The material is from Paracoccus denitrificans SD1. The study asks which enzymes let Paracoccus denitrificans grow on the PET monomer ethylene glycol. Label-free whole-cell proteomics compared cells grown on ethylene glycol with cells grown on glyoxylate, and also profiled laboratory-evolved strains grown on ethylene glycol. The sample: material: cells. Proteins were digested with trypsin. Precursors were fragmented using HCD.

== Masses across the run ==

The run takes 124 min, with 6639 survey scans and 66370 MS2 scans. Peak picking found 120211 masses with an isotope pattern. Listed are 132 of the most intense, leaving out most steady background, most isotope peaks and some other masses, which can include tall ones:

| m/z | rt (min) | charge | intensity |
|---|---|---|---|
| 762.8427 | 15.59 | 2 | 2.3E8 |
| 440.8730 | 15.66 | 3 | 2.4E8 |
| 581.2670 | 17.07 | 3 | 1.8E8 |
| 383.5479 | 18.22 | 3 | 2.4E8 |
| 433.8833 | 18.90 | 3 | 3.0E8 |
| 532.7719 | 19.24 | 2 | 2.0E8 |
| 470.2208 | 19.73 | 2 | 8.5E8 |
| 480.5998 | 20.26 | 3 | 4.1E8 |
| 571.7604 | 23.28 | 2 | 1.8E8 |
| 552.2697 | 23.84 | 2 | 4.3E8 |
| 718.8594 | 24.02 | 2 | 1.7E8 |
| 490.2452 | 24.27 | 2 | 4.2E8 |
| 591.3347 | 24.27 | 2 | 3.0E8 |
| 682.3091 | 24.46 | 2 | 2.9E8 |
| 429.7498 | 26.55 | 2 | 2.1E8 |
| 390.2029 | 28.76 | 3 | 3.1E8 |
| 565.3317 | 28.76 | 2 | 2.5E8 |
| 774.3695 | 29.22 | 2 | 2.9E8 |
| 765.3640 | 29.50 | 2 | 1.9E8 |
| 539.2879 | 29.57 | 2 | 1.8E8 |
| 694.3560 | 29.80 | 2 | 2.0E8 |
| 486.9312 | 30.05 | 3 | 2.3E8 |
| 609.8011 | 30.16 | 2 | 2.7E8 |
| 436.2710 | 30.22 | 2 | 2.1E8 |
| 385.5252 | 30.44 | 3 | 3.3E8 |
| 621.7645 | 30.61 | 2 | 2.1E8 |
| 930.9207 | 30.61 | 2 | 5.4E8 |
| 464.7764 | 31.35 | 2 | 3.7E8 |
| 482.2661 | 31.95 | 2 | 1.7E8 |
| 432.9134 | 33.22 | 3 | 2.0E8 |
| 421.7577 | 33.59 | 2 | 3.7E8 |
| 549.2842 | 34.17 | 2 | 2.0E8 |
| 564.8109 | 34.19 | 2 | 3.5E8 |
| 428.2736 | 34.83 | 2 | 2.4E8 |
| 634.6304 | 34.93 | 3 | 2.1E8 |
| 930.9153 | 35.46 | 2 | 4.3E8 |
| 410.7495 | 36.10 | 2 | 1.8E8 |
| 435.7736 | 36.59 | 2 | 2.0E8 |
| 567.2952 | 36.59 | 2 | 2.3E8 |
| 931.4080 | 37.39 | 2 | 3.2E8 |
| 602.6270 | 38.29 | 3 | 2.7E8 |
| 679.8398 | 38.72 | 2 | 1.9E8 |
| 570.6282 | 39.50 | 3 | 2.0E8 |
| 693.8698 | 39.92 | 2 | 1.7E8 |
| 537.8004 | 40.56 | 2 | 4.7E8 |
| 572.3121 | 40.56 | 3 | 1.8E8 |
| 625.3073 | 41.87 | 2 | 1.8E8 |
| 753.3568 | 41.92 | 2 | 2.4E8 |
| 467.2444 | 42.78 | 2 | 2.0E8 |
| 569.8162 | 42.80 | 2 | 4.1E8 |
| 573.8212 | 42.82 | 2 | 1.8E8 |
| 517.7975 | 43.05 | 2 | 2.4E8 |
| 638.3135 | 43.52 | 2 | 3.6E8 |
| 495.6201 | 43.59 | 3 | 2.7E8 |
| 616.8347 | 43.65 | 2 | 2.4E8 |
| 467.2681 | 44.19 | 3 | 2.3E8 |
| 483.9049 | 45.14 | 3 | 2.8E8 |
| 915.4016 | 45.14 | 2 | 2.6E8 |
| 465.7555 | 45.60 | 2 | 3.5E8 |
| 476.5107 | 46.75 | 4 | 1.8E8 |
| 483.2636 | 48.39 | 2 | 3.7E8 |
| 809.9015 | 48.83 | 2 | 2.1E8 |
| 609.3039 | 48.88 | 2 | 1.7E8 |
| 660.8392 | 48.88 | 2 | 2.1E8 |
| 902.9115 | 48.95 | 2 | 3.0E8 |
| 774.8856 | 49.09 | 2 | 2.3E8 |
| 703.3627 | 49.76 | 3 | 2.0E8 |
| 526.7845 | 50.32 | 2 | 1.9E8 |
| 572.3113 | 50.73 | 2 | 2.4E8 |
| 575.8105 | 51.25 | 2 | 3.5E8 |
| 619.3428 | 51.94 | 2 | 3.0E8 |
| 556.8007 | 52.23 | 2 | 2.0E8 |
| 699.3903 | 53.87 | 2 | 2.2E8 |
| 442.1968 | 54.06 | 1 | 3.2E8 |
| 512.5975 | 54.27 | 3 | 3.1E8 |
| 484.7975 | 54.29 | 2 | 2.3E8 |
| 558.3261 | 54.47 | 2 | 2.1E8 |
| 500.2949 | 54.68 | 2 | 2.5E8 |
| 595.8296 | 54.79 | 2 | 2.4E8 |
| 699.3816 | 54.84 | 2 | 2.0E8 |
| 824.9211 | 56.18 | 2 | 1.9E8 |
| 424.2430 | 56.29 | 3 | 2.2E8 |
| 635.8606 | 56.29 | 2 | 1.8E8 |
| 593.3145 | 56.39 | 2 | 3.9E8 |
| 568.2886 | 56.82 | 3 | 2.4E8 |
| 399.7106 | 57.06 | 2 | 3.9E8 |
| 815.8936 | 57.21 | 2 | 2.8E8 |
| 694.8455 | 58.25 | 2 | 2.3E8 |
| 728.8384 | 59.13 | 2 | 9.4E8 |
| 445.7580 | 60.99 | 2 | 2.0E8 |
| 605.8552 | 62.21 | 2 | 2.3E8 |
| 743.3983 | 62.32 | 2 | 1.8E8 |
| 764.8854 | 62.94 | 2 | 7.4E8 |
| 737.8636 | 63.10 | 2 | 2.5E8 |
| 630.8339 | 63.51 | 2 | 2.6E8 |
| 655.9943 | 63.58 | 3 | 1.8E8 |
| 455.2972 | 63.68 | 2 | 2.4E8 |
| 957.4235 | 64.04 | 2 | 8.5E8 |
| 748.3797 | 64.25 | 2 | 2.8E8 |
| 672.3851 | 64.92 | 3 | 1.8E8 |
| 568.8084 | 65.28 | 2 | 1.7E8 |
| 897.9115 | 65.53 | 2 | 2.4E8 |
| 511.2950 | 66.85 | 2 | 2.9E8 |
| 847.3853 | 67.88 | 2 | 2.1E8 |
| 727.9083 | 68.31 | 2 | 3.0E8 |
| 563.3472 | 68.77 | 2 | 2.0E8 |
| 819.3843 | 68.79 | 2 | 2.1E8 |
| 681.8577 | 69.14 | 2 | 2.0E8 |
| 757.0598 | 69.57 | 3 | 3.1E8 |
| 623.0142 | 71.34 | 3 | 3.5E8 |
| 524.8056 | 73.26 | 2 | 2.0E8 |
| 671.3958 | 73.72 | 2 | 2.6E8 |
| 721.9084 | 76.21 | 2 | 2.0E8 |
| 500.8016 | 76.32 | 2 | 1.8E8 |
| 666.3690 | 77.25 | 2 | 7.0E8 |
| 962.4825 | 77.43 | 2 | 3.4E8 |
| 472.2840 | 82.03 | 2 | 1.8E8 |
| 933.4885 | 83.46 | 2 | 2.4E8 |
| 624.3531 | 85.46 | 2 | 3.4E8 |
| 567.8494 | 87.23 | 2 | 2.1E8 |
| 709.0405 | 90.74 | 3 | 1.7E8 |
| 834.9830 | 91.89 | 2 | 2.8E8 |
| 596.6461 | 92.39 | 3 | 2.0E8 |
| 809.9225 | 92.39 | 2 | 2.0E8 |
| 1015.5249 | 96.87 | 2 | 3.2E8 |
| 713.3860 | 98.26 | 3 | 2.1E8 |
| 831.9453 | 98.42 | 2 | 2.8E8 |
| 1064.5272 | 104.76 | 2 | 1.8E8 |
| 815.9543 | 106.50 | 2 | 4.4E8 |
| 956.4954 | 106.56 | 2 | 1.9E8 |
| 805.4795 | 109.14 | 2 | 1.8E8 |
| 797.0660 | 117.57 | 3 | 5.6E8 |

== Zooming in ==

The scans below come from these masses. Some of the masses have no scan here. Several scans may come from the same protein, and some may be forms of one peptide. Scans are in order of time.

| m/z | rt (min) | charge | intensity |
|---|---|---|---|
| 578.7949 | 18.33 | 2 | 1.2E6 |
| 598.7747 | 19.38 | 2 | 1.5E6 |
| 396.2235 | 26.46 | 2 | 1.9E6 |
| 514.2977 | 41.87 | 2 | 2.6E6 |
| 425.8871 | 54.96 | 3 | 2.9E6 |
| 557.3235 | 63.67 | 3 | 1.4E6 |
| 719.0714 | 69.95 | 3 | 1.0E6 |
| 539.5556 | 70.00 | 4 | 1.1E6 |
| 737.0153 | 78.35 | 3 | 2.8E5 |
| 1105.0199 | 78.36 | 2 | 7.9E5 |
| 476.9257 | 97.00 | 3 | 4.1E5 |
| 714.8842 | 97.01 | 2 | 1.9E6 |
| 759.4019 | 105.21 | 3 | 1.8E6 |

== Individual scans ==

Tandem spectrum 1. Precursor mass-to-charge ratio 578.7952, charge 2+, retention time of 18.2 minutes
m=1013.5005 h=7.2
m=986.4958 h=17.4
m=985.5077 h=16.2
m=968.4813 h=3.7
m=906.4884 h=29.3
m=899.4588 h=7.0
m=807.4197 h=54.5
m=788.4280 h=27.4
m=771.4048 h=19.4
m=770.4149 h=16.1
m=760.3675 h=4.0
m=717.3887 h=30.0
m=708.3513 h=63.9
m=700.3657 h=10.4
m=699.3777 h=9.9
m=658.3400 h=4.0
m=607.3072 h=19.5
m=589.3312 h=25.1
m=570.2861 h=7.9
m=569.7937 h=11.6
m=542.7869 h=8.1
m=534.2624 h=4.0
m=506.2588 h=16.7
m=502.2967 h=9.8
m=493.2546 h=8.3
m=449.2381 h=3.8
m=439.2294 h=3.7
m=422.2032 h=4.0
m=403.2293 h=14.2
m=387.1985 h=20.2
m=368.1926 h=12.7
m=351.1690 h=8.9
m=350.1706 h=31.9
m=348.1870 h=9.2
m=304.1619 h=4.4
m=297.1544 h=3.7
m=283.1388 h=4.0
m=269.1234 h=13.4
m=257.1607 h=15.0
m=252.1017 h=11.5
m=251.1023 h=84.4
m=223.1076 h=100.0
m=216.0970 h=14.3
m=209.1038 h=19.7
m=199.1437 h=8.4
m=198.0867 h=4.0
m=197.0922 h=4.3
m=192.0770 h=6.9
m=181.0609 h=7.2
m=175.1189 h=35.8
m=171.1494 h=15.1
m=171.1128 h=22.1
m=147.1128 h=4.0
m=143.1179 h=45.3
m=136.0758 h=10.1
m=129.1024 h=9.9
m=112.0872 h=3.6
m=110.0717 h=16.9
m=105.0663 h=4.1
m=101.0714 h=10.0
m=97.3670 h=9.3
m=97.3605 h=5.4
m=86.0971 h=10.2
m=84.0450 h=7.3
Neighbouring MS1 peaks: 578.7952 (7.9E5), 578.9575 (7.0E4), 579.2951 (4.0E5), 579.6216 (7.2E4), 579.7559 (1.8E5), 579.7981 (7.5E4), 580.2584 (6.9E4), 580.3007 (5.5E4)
ID: SYVVTTGTGSGK
Est. probability: 0.99
Peak annotations:
- a2, 223.1076
- b2, 251.1023
- b7, 708.3513
- y9, 807.4197
- b3, 350.1706
- y10, 906.4884
- y7, 607.3072
- y6, 506.2588
- internal VV-CO, 171.1494
- internal GTG, 216.0970
- precursor-H2O 2+, 569.7937
- imm. Y, 136.0758
- y1-H2O, 129.1024
- y4, 348.1870
- internal VV, 199.1437
- precursor-NH3 2+, 570.2861
- y1, 147.1128
- internal GTG-H2O, 198.0867
- b4, 449.2381

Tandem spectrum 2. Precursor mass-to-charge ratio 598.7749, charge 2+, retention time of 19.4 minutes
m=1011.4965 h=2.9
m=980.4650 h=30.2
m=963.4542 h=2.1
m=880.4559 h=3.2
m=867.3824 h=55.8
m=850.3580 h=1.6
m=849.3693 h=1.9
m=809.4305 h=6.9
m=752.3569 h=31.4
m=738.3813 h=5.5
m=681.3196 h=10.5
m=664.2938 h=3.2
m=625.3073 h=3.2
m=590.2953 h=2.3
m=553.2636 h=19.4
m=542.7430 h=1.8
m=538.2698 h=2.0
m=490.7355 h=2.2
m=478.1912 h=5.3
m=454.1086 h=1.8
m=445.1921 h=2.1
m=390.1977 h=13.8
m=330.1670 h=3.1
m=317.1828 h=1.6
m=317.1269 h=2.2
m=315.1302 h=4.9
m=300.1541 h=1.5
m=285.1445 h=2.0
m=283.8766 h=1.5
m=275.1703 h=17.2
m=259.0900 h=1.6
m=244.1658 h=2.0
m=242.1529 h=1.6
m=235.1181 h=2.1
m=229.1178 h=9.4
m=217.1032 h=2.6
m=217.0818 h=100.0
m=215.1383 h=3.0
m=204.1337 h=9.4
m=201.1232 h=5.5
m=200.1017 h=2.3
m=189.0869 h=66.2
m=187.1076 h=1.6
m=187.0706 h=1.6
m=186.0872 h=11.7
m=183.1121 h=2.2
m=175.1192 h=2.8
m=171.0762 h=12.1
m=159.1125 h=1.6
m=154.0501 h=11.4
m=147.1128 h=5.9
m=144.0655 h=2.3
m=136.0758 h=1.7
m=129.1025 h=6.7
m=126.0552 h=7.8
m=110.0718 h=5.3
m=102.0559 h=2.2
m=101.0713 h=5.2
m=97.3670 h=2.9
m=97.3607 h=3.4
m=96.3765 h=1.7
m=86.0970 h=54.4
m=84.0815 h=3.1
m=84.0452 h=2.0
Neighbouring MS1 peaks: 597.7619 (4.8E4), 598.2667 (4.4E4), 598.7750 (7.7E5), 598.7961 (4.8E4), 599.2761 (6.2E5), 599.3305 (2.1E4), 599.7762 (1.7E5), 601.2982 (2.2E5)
ID: SEIDAQYDAGK
Est. probability: 0.99
Peak annotations:
- b2, 217.0818
- a2, 189.0869
- y8, 867.3824
- imm. L/I, 86.0970
- y7, 752.3569
- y9, 980.4650
- y5, 553.2636
- y3, 275.1703
- y4, 390.1977
- y6, 681.3196
- y2, 204.1337
- internal ID, 229.1178
- y1-H2O, 129.1025
- y1, 147.1128
- internal ID-CO, 201.1232
- internal DAQY, 478.1912
- imm. Q, 101.0713
- internal DAQ, 315.1302
- y6-NH3, 664.2938
- imm. K-NH3, 84.0815
- b3, 330.1670
- internal AQ, 200.1017
- y9 2+, 490.7355
- imm. E, 102.0559
- b4, 445.1921
- imm. E-H2O, 84.0452
- y8-H2O, 849.3693
- imm. Y, 136.0758
- y8-NH3, 850.3580
- internal DA, 187.0706
- y2-NH3, 187.1076
- internal IDA, 300.1541
Probable co-eluting peptide: ANMAALSHPER (2+), giving y1 175.1192, b2 186.0872, b3 317.1269, y4 538.2698, y5 625.3073, y7 809.4305, y8 880.4559, y9 1011.4965

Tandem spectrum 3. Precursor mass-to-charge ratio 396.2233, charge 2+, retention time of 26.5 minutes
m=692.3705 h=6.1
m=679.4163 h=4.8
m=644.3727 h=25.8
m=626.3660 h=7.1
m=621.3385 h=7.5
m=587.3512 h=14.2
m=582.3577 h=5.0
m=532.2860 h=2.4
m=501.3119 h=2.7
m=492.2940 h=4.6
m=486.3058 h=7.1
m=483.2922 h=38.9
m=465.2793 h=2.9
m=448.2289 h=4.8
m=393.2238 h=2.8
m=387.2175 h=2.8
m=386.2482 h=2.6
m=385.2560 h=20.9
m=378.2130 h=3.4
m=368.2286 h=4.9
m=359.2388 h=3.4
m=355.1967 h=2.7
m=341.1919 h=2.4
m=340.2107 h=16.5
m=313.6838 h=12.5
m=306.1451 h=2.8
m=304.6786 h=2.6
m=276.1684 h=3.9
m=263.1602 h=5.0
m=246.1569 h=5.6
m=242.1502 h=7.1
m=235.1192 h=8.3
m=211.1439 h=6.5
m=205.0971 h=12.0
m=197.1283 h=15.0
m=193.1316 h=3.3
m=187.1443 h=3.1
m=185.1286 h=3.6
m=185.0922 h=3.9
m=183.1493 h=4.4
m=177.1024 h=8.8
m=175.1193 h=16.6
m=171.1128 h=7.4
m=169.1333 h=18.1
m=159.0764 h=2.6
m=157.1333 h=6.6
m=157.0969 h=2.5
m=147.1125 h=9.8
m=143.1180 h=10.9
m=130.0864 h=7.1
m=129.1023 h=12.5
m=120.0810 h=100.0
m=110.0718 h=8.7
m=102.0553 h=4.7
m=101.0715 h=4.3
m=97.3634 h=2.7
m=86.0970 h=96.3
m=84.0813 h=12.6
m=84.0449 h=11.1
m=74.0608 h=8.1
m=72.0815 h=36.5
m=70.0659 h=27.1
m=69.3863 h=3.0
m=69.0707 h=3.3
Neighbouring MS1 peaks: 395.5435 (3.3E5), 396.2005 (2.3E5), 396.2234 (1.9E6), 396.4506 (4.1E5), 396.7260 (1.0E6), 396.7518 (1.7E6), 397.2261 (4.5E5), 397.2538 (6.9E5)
ID: FGTTPLR
Est. probability: 0.98
Peak annotations:
- imm. F, 120.0810
- imm. L/I, 86.0970
- imm. P, 70.0659
- y6, 644.3727
- y3, 385.2560
- y1, 175.1193
- y5, 587.3512
- y6-H2O 2+, 313.6838
- b2, 205.0971
- a2, 177.1024
- imm. T, 74.0608
- y4, 486.3058
- y6-H2O, 626.3660
- internal PL, 211.1439
- y3-NH3, 368.2286
- internal PL-CO, 183.1493
- b3, 306.1451
- precursor-H2O 2+, 387.2175
- internal GT, 159.0764
Probable co-eluting peptide: VAEVFAR (2+), giving b2 171.1128, y2 246.1569, y3 393.2238, y4 492.2940, y5 621.3385, y6 692.3705

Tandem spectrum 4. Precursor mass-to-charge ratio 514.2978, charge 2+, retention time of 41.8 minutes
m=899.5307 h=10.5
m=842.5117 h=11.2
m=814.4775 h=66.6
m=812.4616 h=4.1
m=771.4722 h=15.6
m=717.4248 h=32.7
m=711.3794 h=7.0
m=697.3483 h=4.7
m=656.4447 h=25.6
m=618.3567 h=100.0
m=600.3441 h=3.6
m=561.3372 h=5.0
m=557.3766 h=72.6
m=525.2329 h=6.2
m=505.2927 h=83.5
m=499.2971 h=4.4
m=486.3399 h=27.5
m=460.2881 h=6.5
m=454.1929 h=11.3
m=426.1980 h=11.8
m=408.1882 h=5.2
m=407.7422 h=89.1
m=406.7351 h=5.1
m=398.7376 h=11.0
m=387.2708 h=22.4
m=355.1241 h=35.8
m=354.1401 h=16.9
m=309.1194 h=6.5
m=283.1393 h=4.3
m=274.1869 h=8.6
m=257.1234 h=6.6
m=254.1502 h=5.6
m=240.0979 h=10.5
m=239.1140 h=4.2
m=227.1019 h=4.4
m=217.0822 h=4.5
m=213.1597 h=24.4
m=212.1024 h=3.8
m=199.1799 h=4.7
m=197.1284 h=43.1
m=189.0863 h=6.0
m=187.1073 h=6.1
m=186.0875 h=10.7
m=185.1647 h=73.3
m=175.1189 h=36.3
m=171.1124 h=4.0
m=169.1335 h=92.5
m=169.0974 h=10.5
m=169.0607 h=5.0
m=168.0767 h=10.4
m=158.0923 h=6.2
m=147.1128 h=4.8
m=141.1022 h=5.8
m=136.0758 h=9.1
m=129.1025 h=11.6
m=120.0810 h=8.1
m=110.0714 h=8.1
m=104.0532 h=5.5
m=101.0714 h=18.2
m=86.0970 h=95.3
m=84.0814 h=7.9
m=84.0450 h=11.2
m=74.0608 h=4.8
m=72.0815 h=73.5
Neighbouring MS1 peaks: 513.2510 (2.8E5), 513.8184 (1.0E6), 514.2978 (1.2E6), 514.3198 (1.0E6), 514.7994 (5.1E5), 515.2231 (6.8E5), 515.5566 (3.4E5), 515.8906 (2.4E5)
ID: QGADVAVLVR
Est. probability: 0.99
Peak annotations:
- imm. L/I, 86.0970
- precursor-H2O 2+, 505.2927
- imm. V, 72.0815
- internal VL-CO, 185.1647
- y5, 557.3766
- y1, 175.1189
- b4-NH3, 355.1241
- y4, 486.3399
- y6, 656.4447
- internal VL, 213.1597
- y3, 387.2708
- a1, 101.0714
- b4-H2O, 354.1401
- y7, 771.4722
- b5-NH3, 454.1929
- imm. Q-NH3, 84.0450
- y8, 842.5117
- b2, 186.0875
- y9, 899.5307
- b3-NH3, 240.0979
- b2-H2O, 168.0767
- y2, 274.1869
- b3, 257.1234
- a2, 158.0923
- b6-NH3, 525.2329
- b2-NH3, 169.0607
- b3-H2O, 239.1140
- internal VA, 171.1124

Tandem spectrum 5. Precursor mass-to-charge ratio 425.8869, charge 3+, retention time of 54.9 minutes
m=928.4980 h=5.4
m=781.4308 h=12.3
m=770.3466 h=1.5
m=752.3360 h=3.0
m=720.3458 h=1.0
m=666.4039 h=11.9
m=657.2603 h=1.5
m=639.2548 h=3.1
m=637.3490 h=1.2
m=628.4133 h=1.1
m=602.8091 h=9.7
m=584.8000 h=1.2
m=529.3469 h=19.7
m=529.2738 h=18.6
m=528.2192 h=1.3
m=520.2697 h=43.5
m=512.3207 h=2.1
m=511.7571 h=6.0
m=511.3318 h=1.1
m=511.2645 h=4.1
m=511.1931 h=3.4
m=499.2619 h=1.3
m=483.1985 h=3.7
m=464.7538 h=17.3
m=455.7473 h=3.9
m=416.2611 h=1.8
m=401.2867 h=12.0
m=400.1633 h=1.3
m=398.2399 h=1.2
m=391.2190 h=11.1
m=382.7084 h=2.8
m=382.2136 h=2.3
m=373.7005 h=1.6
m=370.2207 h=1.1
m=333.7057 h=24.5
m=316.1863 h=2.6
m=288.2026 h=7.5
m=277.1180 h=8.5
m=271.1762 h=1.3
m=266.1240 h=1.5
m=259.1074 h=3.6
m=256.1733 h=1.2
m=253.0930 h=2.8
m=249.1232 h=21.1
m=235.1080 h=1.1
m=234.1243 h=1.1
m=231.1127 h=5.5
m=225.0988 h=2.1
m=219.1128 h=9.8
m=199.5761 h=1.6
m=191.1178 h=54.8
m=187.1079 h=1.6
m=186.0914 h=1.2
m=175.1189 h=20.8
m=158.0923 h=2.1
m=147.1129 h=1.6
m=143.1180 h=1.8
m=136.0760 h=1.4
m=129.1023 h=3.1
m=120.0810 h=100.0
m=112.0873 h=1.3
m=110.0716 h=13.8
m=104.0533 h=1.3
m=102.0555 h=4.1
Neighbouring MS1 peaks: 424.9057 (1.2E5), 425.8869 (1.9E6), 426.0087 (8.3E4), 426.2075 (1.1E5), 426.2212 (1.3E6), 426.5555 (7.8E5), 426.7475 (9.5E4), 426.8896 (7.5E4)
ID: AFEFDHQLIR
Est. probability: 0.99
Peak annotations:
- imm. F, 120.0810
- a2, 191.1178
- y8-H2O 2+, 520.2697
- y5 2+, 333.7057
- internal FE-CO, 249.1232
- y1, 175.1189
- y4, 529.3469
- y8 2+, 529.2738
- y7 2+, 464.7538
- imm. H, 110.0716
- y6, 781.4308
- y3, 401.2867
- y5, 666.4039
- y6 2+, 391.2190
- b2, 219.1128
- y9 2+, 602.8091
- internal FE, 277.1180
- y2, 288.2026
- y7, 928.4980
- imm. E, 102.0555
- y7-H2O 2+, 455.7473
- internal FE-H2O, 259.1074
- y6-NH3 2+, 382.7084
- internal DH, 253.0930
- y6-H2O 2+, 382.2136
- y1-NH3, 158.0923
- internal DH-CO, 225.0988
- y4-NH3, 512.3207
- internal HQ, 266.1240
- imm. R-NH3, 112.0873
- y2-NH3, 271.1762
- internal FDHQ, 528.2192
- internal FDH, 400.1633
- y4-H2O, 511.3318

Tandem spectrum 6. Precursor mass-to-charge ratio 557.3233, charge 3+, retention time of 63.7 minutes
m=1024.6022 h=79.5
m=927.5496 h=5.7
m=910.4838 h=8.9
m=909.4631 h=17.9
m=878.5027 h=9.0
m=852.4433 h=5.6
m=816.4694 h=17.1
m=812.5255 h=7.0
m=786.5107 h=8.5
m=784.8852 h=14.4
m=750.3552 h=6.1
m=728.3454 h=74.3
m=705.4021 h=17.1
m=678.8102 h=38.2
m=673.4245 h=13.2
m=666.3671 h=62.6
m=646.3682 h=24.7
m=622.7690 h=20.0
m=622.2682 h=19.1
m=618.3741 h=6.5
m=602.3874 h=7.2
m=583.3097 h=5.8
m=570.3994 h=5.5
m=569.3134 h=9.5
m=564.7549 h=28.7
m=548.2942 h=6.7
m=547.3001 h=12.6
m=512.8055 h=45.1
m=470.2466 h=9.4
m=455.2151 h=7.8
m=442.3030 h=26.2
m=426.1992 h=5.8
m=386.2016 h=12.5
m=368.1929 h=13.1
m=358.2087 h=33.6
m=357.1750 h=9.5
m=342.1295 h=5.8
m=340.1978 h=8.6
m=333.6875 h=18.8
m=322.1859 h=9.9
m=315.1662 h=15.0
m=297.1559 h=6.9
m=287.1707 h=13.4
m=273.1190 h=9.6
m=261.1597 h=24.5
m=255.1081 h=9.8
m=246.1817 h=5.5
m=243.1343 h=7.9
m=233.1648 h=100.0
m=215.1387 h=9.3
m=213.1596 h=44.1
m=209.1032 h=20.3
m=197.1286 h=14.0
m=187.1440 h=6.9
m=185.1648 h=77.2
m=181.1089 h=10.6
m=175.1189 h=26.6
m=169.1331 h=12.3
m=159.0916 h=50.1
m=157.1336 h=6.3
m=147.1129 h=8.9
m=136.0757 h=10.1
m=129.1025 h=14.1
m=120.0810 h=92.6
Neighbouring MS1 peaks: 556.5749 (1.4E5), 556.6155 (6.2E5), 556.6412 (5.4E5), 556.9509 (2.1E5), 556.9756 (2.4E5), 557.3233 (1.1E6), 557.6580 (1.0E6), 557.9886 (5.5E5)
ID: FIAGSGLPDELKPVVK
Est. probability: 0.99
Peak annotations:
- a2, 233.1648
- imm. F, 120.0810
- y9, 1024.6022
- y9 2+, 512.8055
- y4, 442.3030
- b2, 261.1597
- y14 2+, 705.4021
- internal GSGL, 315.1662
- y1-H2O, 129.1025
- internal AGSG, 273.1190
- y1, 147.1129
- internal LPDE, 455.2151
- y7, 812.5255
- internal PDE, 342.1295
- internal PDELK, 583.3097
- y8, 927.5496
- y2, 246.1817
- y5, 570.3994
Probable co-eluting peptide: HAPLAGVIGWPVAHSR (3+), giving y1 175.1189, b2 209.1032, y4 470.2466, b6 547.3001, y5 569.3134, b7 646.3682, y6 666.3671, b9 816.4694, y7 852.4433, y8 909.4631

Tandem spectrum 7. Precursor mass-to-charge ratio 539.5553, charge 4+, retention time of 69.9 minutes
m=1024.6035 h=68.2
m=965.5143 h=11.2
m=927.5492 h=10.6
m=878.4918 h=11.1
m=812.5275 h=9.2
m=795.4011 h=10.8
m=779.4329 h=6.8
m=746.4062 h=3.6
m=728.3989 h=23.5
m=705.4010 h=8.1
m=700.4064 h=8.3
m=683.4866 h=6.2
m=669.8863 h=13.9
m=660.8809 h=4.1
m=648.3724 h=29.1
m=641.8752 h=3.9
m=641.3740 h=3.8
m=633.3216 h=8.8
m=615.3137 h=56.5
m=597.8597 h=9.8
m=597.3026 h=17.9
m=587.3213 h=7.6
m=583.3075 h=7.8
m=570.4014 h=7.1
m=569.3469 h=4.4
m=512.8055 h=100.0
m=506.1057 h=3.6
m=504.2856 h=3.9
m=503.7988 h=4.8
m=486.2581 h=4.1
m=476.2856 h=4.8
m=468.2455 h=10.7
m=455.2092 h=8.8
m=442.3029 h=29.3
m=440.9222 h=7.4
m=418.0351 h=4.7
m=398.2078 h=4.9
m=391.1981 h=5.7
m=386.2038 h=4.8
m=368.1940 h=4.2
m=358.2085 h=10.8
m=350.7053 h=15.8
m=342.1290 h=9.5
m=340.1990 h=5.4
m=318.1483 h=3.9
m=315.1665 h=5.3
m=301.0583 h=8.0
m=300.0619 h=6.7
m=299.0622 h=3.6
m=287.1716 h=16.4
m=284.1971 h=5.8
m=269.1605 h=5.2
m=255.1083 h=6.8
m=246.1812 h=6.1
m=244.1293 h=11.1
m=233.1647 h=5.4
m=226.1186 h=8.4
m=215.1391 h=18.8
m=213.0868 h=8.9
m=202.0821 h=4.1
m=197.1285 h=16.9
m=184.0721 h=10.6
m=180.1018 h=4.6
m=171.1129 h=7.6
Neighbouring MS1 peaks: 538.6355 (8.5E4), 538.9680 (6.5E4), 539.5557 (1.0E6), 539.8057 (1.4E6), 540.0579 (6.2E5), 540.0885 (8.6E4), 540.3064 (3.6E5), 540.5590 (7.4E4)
Compared with scan 6, this peptide measures about 485.24 Da heavier. The peaks in common include that scan's y2, y4, y5, y7, y8, y9, y9 2+ and y14 2+. Shifted by that mass: that scan's b2 to 746.4062 (b6 here).
ID: EIDKFIAGSGLPDELKPVVK
Est. probability: 0.99
Peak annotations:
- y9 2+, 512.8055
- y9, 1024.6035
- b5-H2O, 615.3137
- y4, 442.3029
- b6-H2O, 728.3989
- a2, 215.1391
- internal PV, 197.1285
- y13 2+, 669.8863
- internal DK, 244.1293
- b4-H2O, 468.2455
- y8, 927.5492
- internal GSG-H2O, 184.0721
- y11 2+, 597.8597
- internal PDE, 342.1290
- y7, 812.5275
- internal PD, 213.0868
- b5, 633.3216
- y14 2+, 705.4010
- internal PDELK, 583.3075
- internal GL, 171.1129
- y5, 570.4014
- y6, 683.4866
- y2, 246.1812
- internal DKF, 391.1981
- internal GSGL, 315.1665
- y9-H2O 2+, 503.7988
- y10 2+, 569.3469
- internal GSG, 202.0821
- y13-H2O 2+, 660.8809
- b4, 486.2581
- y12 2+ M+1, 641.8752
- y9-NH3 2+, 504.2856
- y12 2+, 641.3740
- b6, 746.4062

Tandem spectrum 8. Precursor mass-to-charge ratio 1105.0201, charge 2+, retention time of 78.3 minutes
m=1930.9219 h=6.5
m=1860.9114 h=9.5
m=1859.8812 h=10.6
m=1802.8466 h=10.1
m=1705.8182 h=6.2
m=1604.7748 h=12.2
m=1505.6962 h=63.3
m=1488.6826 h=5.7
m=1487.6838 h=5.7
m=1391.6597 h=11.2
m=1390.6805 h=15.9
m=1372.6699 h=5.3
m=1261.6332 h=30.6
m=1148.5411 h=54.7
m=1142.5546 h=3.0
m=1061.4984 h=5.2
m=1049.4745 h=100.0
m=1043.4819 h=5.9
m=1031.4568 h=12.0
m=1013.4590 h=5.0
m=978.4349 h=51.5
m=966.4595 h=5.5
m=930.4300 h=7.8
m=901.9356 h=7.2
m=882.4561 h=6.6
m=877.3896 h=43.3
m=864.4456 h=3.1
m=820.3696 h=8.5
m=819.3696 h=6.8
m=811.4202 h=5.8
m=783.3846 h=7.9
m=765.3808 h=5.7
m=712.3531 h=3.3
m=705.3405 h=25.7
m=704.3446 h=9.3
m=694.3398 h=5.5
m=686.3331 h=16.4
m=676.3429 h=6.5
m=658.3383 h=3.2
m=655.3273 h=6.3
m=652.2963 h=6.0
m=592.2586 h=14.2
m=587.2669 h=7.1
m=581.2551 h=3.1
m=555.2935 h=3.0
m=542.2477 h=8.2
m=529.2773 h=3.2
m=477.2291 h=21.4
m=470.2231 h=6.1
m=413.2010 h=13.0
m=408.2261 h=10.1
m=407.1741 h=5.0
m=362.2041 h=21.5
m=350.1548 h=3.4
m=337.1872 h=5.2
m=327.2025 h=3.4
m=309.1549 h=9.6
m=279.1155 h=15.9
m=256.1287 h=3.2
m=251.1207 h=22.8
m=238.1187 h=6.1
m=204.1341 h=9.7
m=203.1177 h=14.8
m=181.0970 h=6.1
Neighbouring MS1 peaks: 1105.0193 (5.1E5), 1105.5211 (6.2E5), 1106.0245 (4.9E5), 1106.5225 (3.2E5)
ID: FMAGPTVDELVATGDLDDGTGK
Est. probability: 0.99
Peak annotations:
- y11, 1049.4745
- y15, 1505.6962
- y12, 1148.5411
- y10, 978.4349
- y9, 877.3896
- y13, 1261.6332
- y7, 705.3405
- a2, 251.1207
- y4, 362.2041
- y5, 477.2291
- b7-H2O, 686.3331
- y14, 1390.6805
- b2, 279.1155
- y6, 592.2586
- internal PTVD, 413.2010
- y16, 1604.7748
- y11-H2O, 1031.4568
- y19, 1859.8812
- y18, 1802.8466
- y2, 204.1341
- b7, 704.3446
- y8, 820.3696
- internal PTVDE, 542.2477
- y18 2+, 901.9356
- b6-H2O, 587.2669
- b8, 819.3696
- y20, 1930.9219
- internal PTVDEL, 655.3273
- y17, 1705.8182
- internal GPT-H2O, 238.1187
- b10-H2O, 1043.4819
- y15-NH3, 1488.6826
- y15-H2O, 1487.6838
- y14-H2O, 1372.6699
- b10, 1061.4984
- b4, 407.1741
- b3, 350.1548
- internal GPT, 256.1287
- b11-H2O, 1142.5546

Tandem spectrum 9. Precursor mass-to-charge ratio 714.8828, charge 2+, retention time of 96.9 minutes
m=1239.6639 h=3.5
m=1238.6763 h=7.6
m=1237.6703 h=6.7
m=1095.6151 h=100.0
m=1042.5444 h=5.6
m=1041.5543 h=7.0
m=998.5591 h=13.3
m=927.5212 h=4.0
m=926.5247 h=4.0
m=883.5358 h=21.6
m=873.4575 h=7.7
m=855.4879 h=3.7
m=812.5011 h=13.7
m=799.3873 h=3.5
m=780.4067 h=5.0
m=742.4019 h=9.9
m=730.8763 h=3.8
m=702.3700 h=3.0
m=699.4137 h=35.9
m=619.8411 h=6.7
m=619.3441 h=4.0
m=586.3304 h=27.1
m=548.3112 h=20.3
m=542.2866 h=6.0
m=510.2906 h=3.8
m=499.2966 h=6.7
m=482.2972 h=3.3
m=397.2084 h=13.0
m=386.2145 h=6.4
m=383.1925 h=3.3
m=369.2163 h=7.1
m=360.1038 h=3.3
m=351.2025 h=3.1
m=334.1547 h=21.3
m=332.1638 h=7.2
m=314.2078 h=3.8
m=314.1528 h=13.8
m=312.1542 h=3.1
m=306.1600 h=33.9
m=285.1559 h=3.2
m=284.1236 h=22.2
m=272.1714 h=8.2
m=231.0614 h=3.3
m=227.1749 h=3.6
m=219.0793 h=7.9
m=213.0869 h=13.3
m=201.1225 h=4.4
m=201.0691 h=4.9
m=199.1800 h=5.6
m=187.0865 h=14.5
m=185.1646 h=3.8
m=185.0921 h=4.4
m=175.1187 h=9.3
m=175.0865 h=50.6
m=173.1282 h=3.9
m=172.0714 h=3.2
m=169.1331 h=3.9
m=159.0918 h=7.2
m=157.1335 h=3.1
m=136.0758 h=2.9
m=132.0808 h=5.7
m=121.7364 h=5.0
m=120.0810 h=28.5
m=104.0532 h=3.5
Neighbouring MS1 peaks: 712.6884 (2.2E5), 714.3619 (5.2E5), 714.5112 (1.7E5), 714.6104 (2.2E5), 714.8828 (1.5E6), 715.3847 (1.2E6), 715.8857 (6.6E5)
ID: FWPDALLSLNPR
Est. probability: 0.99
Peak annotations:
- y10, 1095.6151
- y6, 699.4137
- a2, 306.1600
- imm. F, 120.0810
- y5, 586.3304
- internal PDA, 284.1236
- y8, 883.5358
- b2, 334.1547
- y10 2+, 548.3112
- y7, 812.5011
- y9, 998.5591
- internal PD, 213.0869
- internal PDAL, 397.2084
- y1, 175.1187
- y2, 272.1714
- imm. W, 159.0918
- y4, 499.2966
- y3, 386.2145
- internal LL-CO, 199.1800
- internal LS, 201.1225
- internal PD-CO, 185.0921
- internal LS-CO, 173.1282
- internal PDALL, 510.2906
- internal LLS, 314.2078
- internal LL, 227.1749

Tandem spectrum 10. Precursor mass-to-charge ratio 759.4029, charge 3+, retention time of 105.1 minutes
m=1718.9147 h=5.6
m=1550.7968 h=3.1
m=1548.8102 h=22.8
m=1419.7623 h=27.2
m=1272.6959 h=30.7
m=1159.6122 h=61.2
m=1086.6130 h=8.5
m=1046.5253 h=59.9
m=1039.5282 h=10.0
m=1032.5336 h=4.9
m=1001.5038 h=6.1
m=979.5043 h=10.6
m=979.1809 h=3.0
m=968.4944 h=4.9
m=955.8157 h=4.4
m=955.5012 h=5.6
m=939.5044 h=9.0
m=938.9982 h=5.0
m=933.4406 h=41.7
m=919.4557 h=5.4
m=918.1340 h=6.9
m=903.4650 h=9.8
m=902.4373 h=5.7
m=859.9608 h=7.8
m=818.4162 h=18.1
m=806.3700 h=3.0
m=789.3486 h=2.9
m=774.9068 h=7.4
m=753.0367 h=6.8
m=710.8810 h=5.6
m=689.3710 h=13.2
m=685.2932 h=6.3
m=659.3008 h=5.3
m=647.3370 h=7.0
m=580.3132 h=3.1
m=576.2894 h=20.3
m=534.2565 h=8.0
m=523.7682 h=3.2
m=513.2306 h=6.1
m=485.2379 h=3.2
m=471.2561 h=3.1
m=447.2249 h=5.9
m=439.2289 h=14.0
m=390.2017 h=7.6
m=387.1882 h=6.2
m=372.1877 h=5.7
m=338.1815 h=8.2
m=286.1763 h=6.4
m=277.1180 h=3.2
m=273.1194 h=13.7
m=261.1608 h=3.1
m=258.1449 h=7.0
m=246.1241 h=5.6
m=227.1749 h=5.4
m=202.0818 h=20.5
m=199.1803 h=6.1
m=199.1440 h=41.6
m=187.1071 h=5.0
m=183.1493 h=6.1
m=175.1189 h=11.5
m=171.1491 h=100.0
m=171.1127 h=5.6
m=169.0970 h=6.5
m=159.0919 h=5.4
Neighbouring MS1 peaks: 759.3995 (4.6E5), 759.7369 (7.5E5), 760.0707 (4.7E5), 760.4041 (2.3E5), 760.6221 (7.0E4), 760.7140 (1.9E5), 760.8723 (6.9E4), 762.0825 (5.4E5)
ID: VVSNASGLEFIILDELHTYR
Est. probability: 0.99
Peak annotations:
- a2, 171.1491
- y9, 1159.6122
- y8, 1046.5253
- y7, 933.4406
- b2, 199.1440
- y10, 1272.6959
- y11, 1419.7623
- y12, 1548.8102
- internal SN, 202.0818
- y4, 576.2894
- y6, 818.4162
- y3, 439.2289
- internal SNA, 273.1194
- y5, 689.3710
- y1, 175.1189
- y18 2+, 1039.5282
- y16 2+ M+1, 939.5044
- y2, 338.1815
- y14 2+, 859.9608
- internal LEF, 390.2017
- y12 2+, 774.9068
- internal SGL, 258.1449
- internal VS-H2O, 169.0970
- b3, 286.1763
- internal SGLE, 387.1882
- internal II-CO, 199.1803
- internal GLEF, 447.2249
- internal VSNA, 372.1877
- internal GL, 171.1127
- y14, 1718.9147
- internal II, 227.1749
- y16 2+, 938.9982
- internal VS, 187.1071
- y8 2+, 523.7682
- internal EF, 277.1180
- internal FI, 261.1608
- y9 2+, 580.3132
- b5, 471.2561

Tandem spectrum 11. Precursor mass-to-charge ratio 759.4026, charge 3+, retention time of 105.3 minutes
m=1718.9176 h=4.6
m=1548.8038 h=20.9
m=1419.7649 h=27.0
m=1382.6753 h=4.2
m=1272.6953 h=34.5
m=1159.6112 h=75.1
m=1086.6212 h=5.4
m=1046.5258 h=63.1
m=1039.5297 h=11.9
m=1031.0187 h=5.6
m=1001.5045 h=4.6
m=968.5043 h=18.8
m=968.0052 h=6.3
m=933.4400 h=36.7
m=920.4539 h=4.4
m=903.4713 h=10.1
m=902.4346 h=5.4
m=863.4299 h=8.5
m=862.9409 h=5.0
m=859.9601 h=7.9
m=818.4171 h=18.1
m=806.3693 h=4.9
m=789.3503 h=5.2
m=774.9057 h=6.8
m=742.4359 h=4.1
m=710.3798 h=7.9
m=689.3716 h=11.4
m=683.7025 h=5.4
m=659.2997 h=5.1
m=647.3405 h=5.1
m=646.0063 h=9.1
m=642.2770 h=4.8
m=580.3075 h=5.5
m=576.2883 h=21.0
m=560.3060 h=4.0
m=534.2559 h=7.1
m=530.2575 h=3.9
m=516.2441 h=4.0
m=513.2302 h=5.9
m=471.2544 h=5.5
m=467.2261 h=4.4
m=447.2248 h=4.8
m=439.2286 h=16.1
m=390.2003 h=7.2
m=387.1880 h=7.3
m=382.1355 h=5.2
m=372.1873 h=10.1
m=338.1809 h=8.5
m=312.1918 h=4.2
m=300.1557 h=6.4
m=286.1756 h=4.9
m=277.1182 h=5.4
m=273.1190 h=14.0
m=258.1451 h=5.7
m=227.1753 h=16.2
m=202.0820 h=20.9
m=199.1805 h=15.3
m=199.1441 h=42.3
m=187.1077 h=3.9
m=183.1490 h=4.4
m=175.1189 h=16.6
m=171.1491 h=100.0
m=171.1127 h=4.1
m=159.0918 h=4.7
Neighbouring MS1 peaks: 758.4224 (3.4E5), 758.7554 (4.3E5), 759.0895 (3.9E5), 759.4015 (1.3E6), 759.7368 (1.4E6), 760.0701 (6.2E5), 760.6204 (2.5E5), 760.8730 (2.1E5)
Same precursor as scan 10 and at about the same time. Recurring here: that scan's y9 2+, y10, y11, y12, y12 2+, y14, y14 2+ and y18 2+.
ID: VVSNASGLEFIILDELHTYR
Est. probability: 0.99
Peak annotations:
- a2, 171.1491
- y9, 1159.6112
- y8, 1046.5258
- b2, 199.1441
- y7, 933.4400
- y10, 1272.6953
- y11, 1419.7649
- y4, 576.2883
- internal SN, 202.0820
- y12, 1548.8038
- y6, 818.4171
- y1, 175.1189
- internal II, 227.1753
- y3, 439.2286
- internal II-CO, 199.1805
- internal SNA, 273.1190
- y18 2+, 1039.5297
- y5, 689.3716
- internal VSNA, 372.1873
- y15 2+, 903.4713
- y2, 338.1809
- y14 2+, 859.9601
- y11 2+, 710.3798
- internal SGLE, 387.1880
- internal LEF, 390.2003
- y12 2+, 774.9057
- internal GLE, 300.1557
- internal SGL, 258.1451
- y18-NH3 2+, 1031.0187
- y9 2+, 580.3075
- b5, 471.2544
- internal EF, 277.1182
- b3, 286.1756
- internal GLEF, 447.2248
- y14, 1718.9176
- y7 2+, 467.2261
- internal GL, 171.1127
- internal VS, 187.1077

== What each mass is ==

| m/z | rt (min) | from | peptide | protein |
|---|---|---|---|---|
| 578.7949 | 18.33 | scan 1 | SYVVTTGTGSGK | DEAD/DEAH box helicase domain protein (A1B283) |
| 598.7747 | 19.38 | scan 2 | SEIDAQYDAGK | DEAD/DEAH box helicase domain protein (A1B283) |
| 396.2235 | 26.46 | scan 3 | FGTTPLR | DEAD/DEAH box helicase domain protein (A1B283) |
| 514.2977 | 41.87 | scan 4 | QGADVAVLVR | DEAD/DEAH box helicase domain protein (A1B283) |
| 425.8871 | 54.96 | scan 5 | AFEFDHQLIR | DEAD/DEAH box helicase domain protein (A1B283) |
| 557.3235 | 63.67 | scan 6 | FIAGSGLPDELKPVVK | DEAD/DEAH box helicase domain protein (A1B283) |
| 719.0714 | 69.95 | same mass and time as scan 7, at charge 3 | EIDKFIAGSGLPDELKPVVK | DEAD/DEAH box helicase domain protein (A1B283) |
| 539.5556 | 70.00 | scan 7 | EIDKFIAGSGLPDELKPVVK | DEAD/DEAH box helicase domain protein (A1B283) |
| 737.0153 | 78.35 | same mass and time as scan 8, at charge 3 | FMAGPTVDELVATGDLDDGTGK | DEAD/DEAH box helicase domain protein (A1B283) |
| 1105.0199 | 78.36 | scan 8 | FMAGPTVDELVATGDLDDGTGK | DEAD/DEAH box helicase domain protein (A1B283) |
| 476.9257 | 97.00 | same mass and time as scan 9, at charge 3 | FWPDALLSLNPR | DEAD/DEAH box helicase domain protein (A1B283) |
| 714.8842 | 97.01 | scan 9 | FWPDALLSLNPR | DEAD/DEAH box helicase domain protein (A1B283) |
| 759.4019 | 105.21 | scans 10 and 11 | VVSNASGLEFIILDELHTYR | DEAD/DEAH box helicase domain protein (A1B283) |

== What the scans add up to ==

- Scans 1, 2, 3, 4, 5, 6, 7, 8, 9, 10 and 11: 10 peptides of DEAD/DEAH box helicase domain protein (Pden_1527, A1B283). These scans cover residues 3-12, 31-75, 79-85, 102-113, 155-174, 217-236 and 239-248 of its 1725 residues.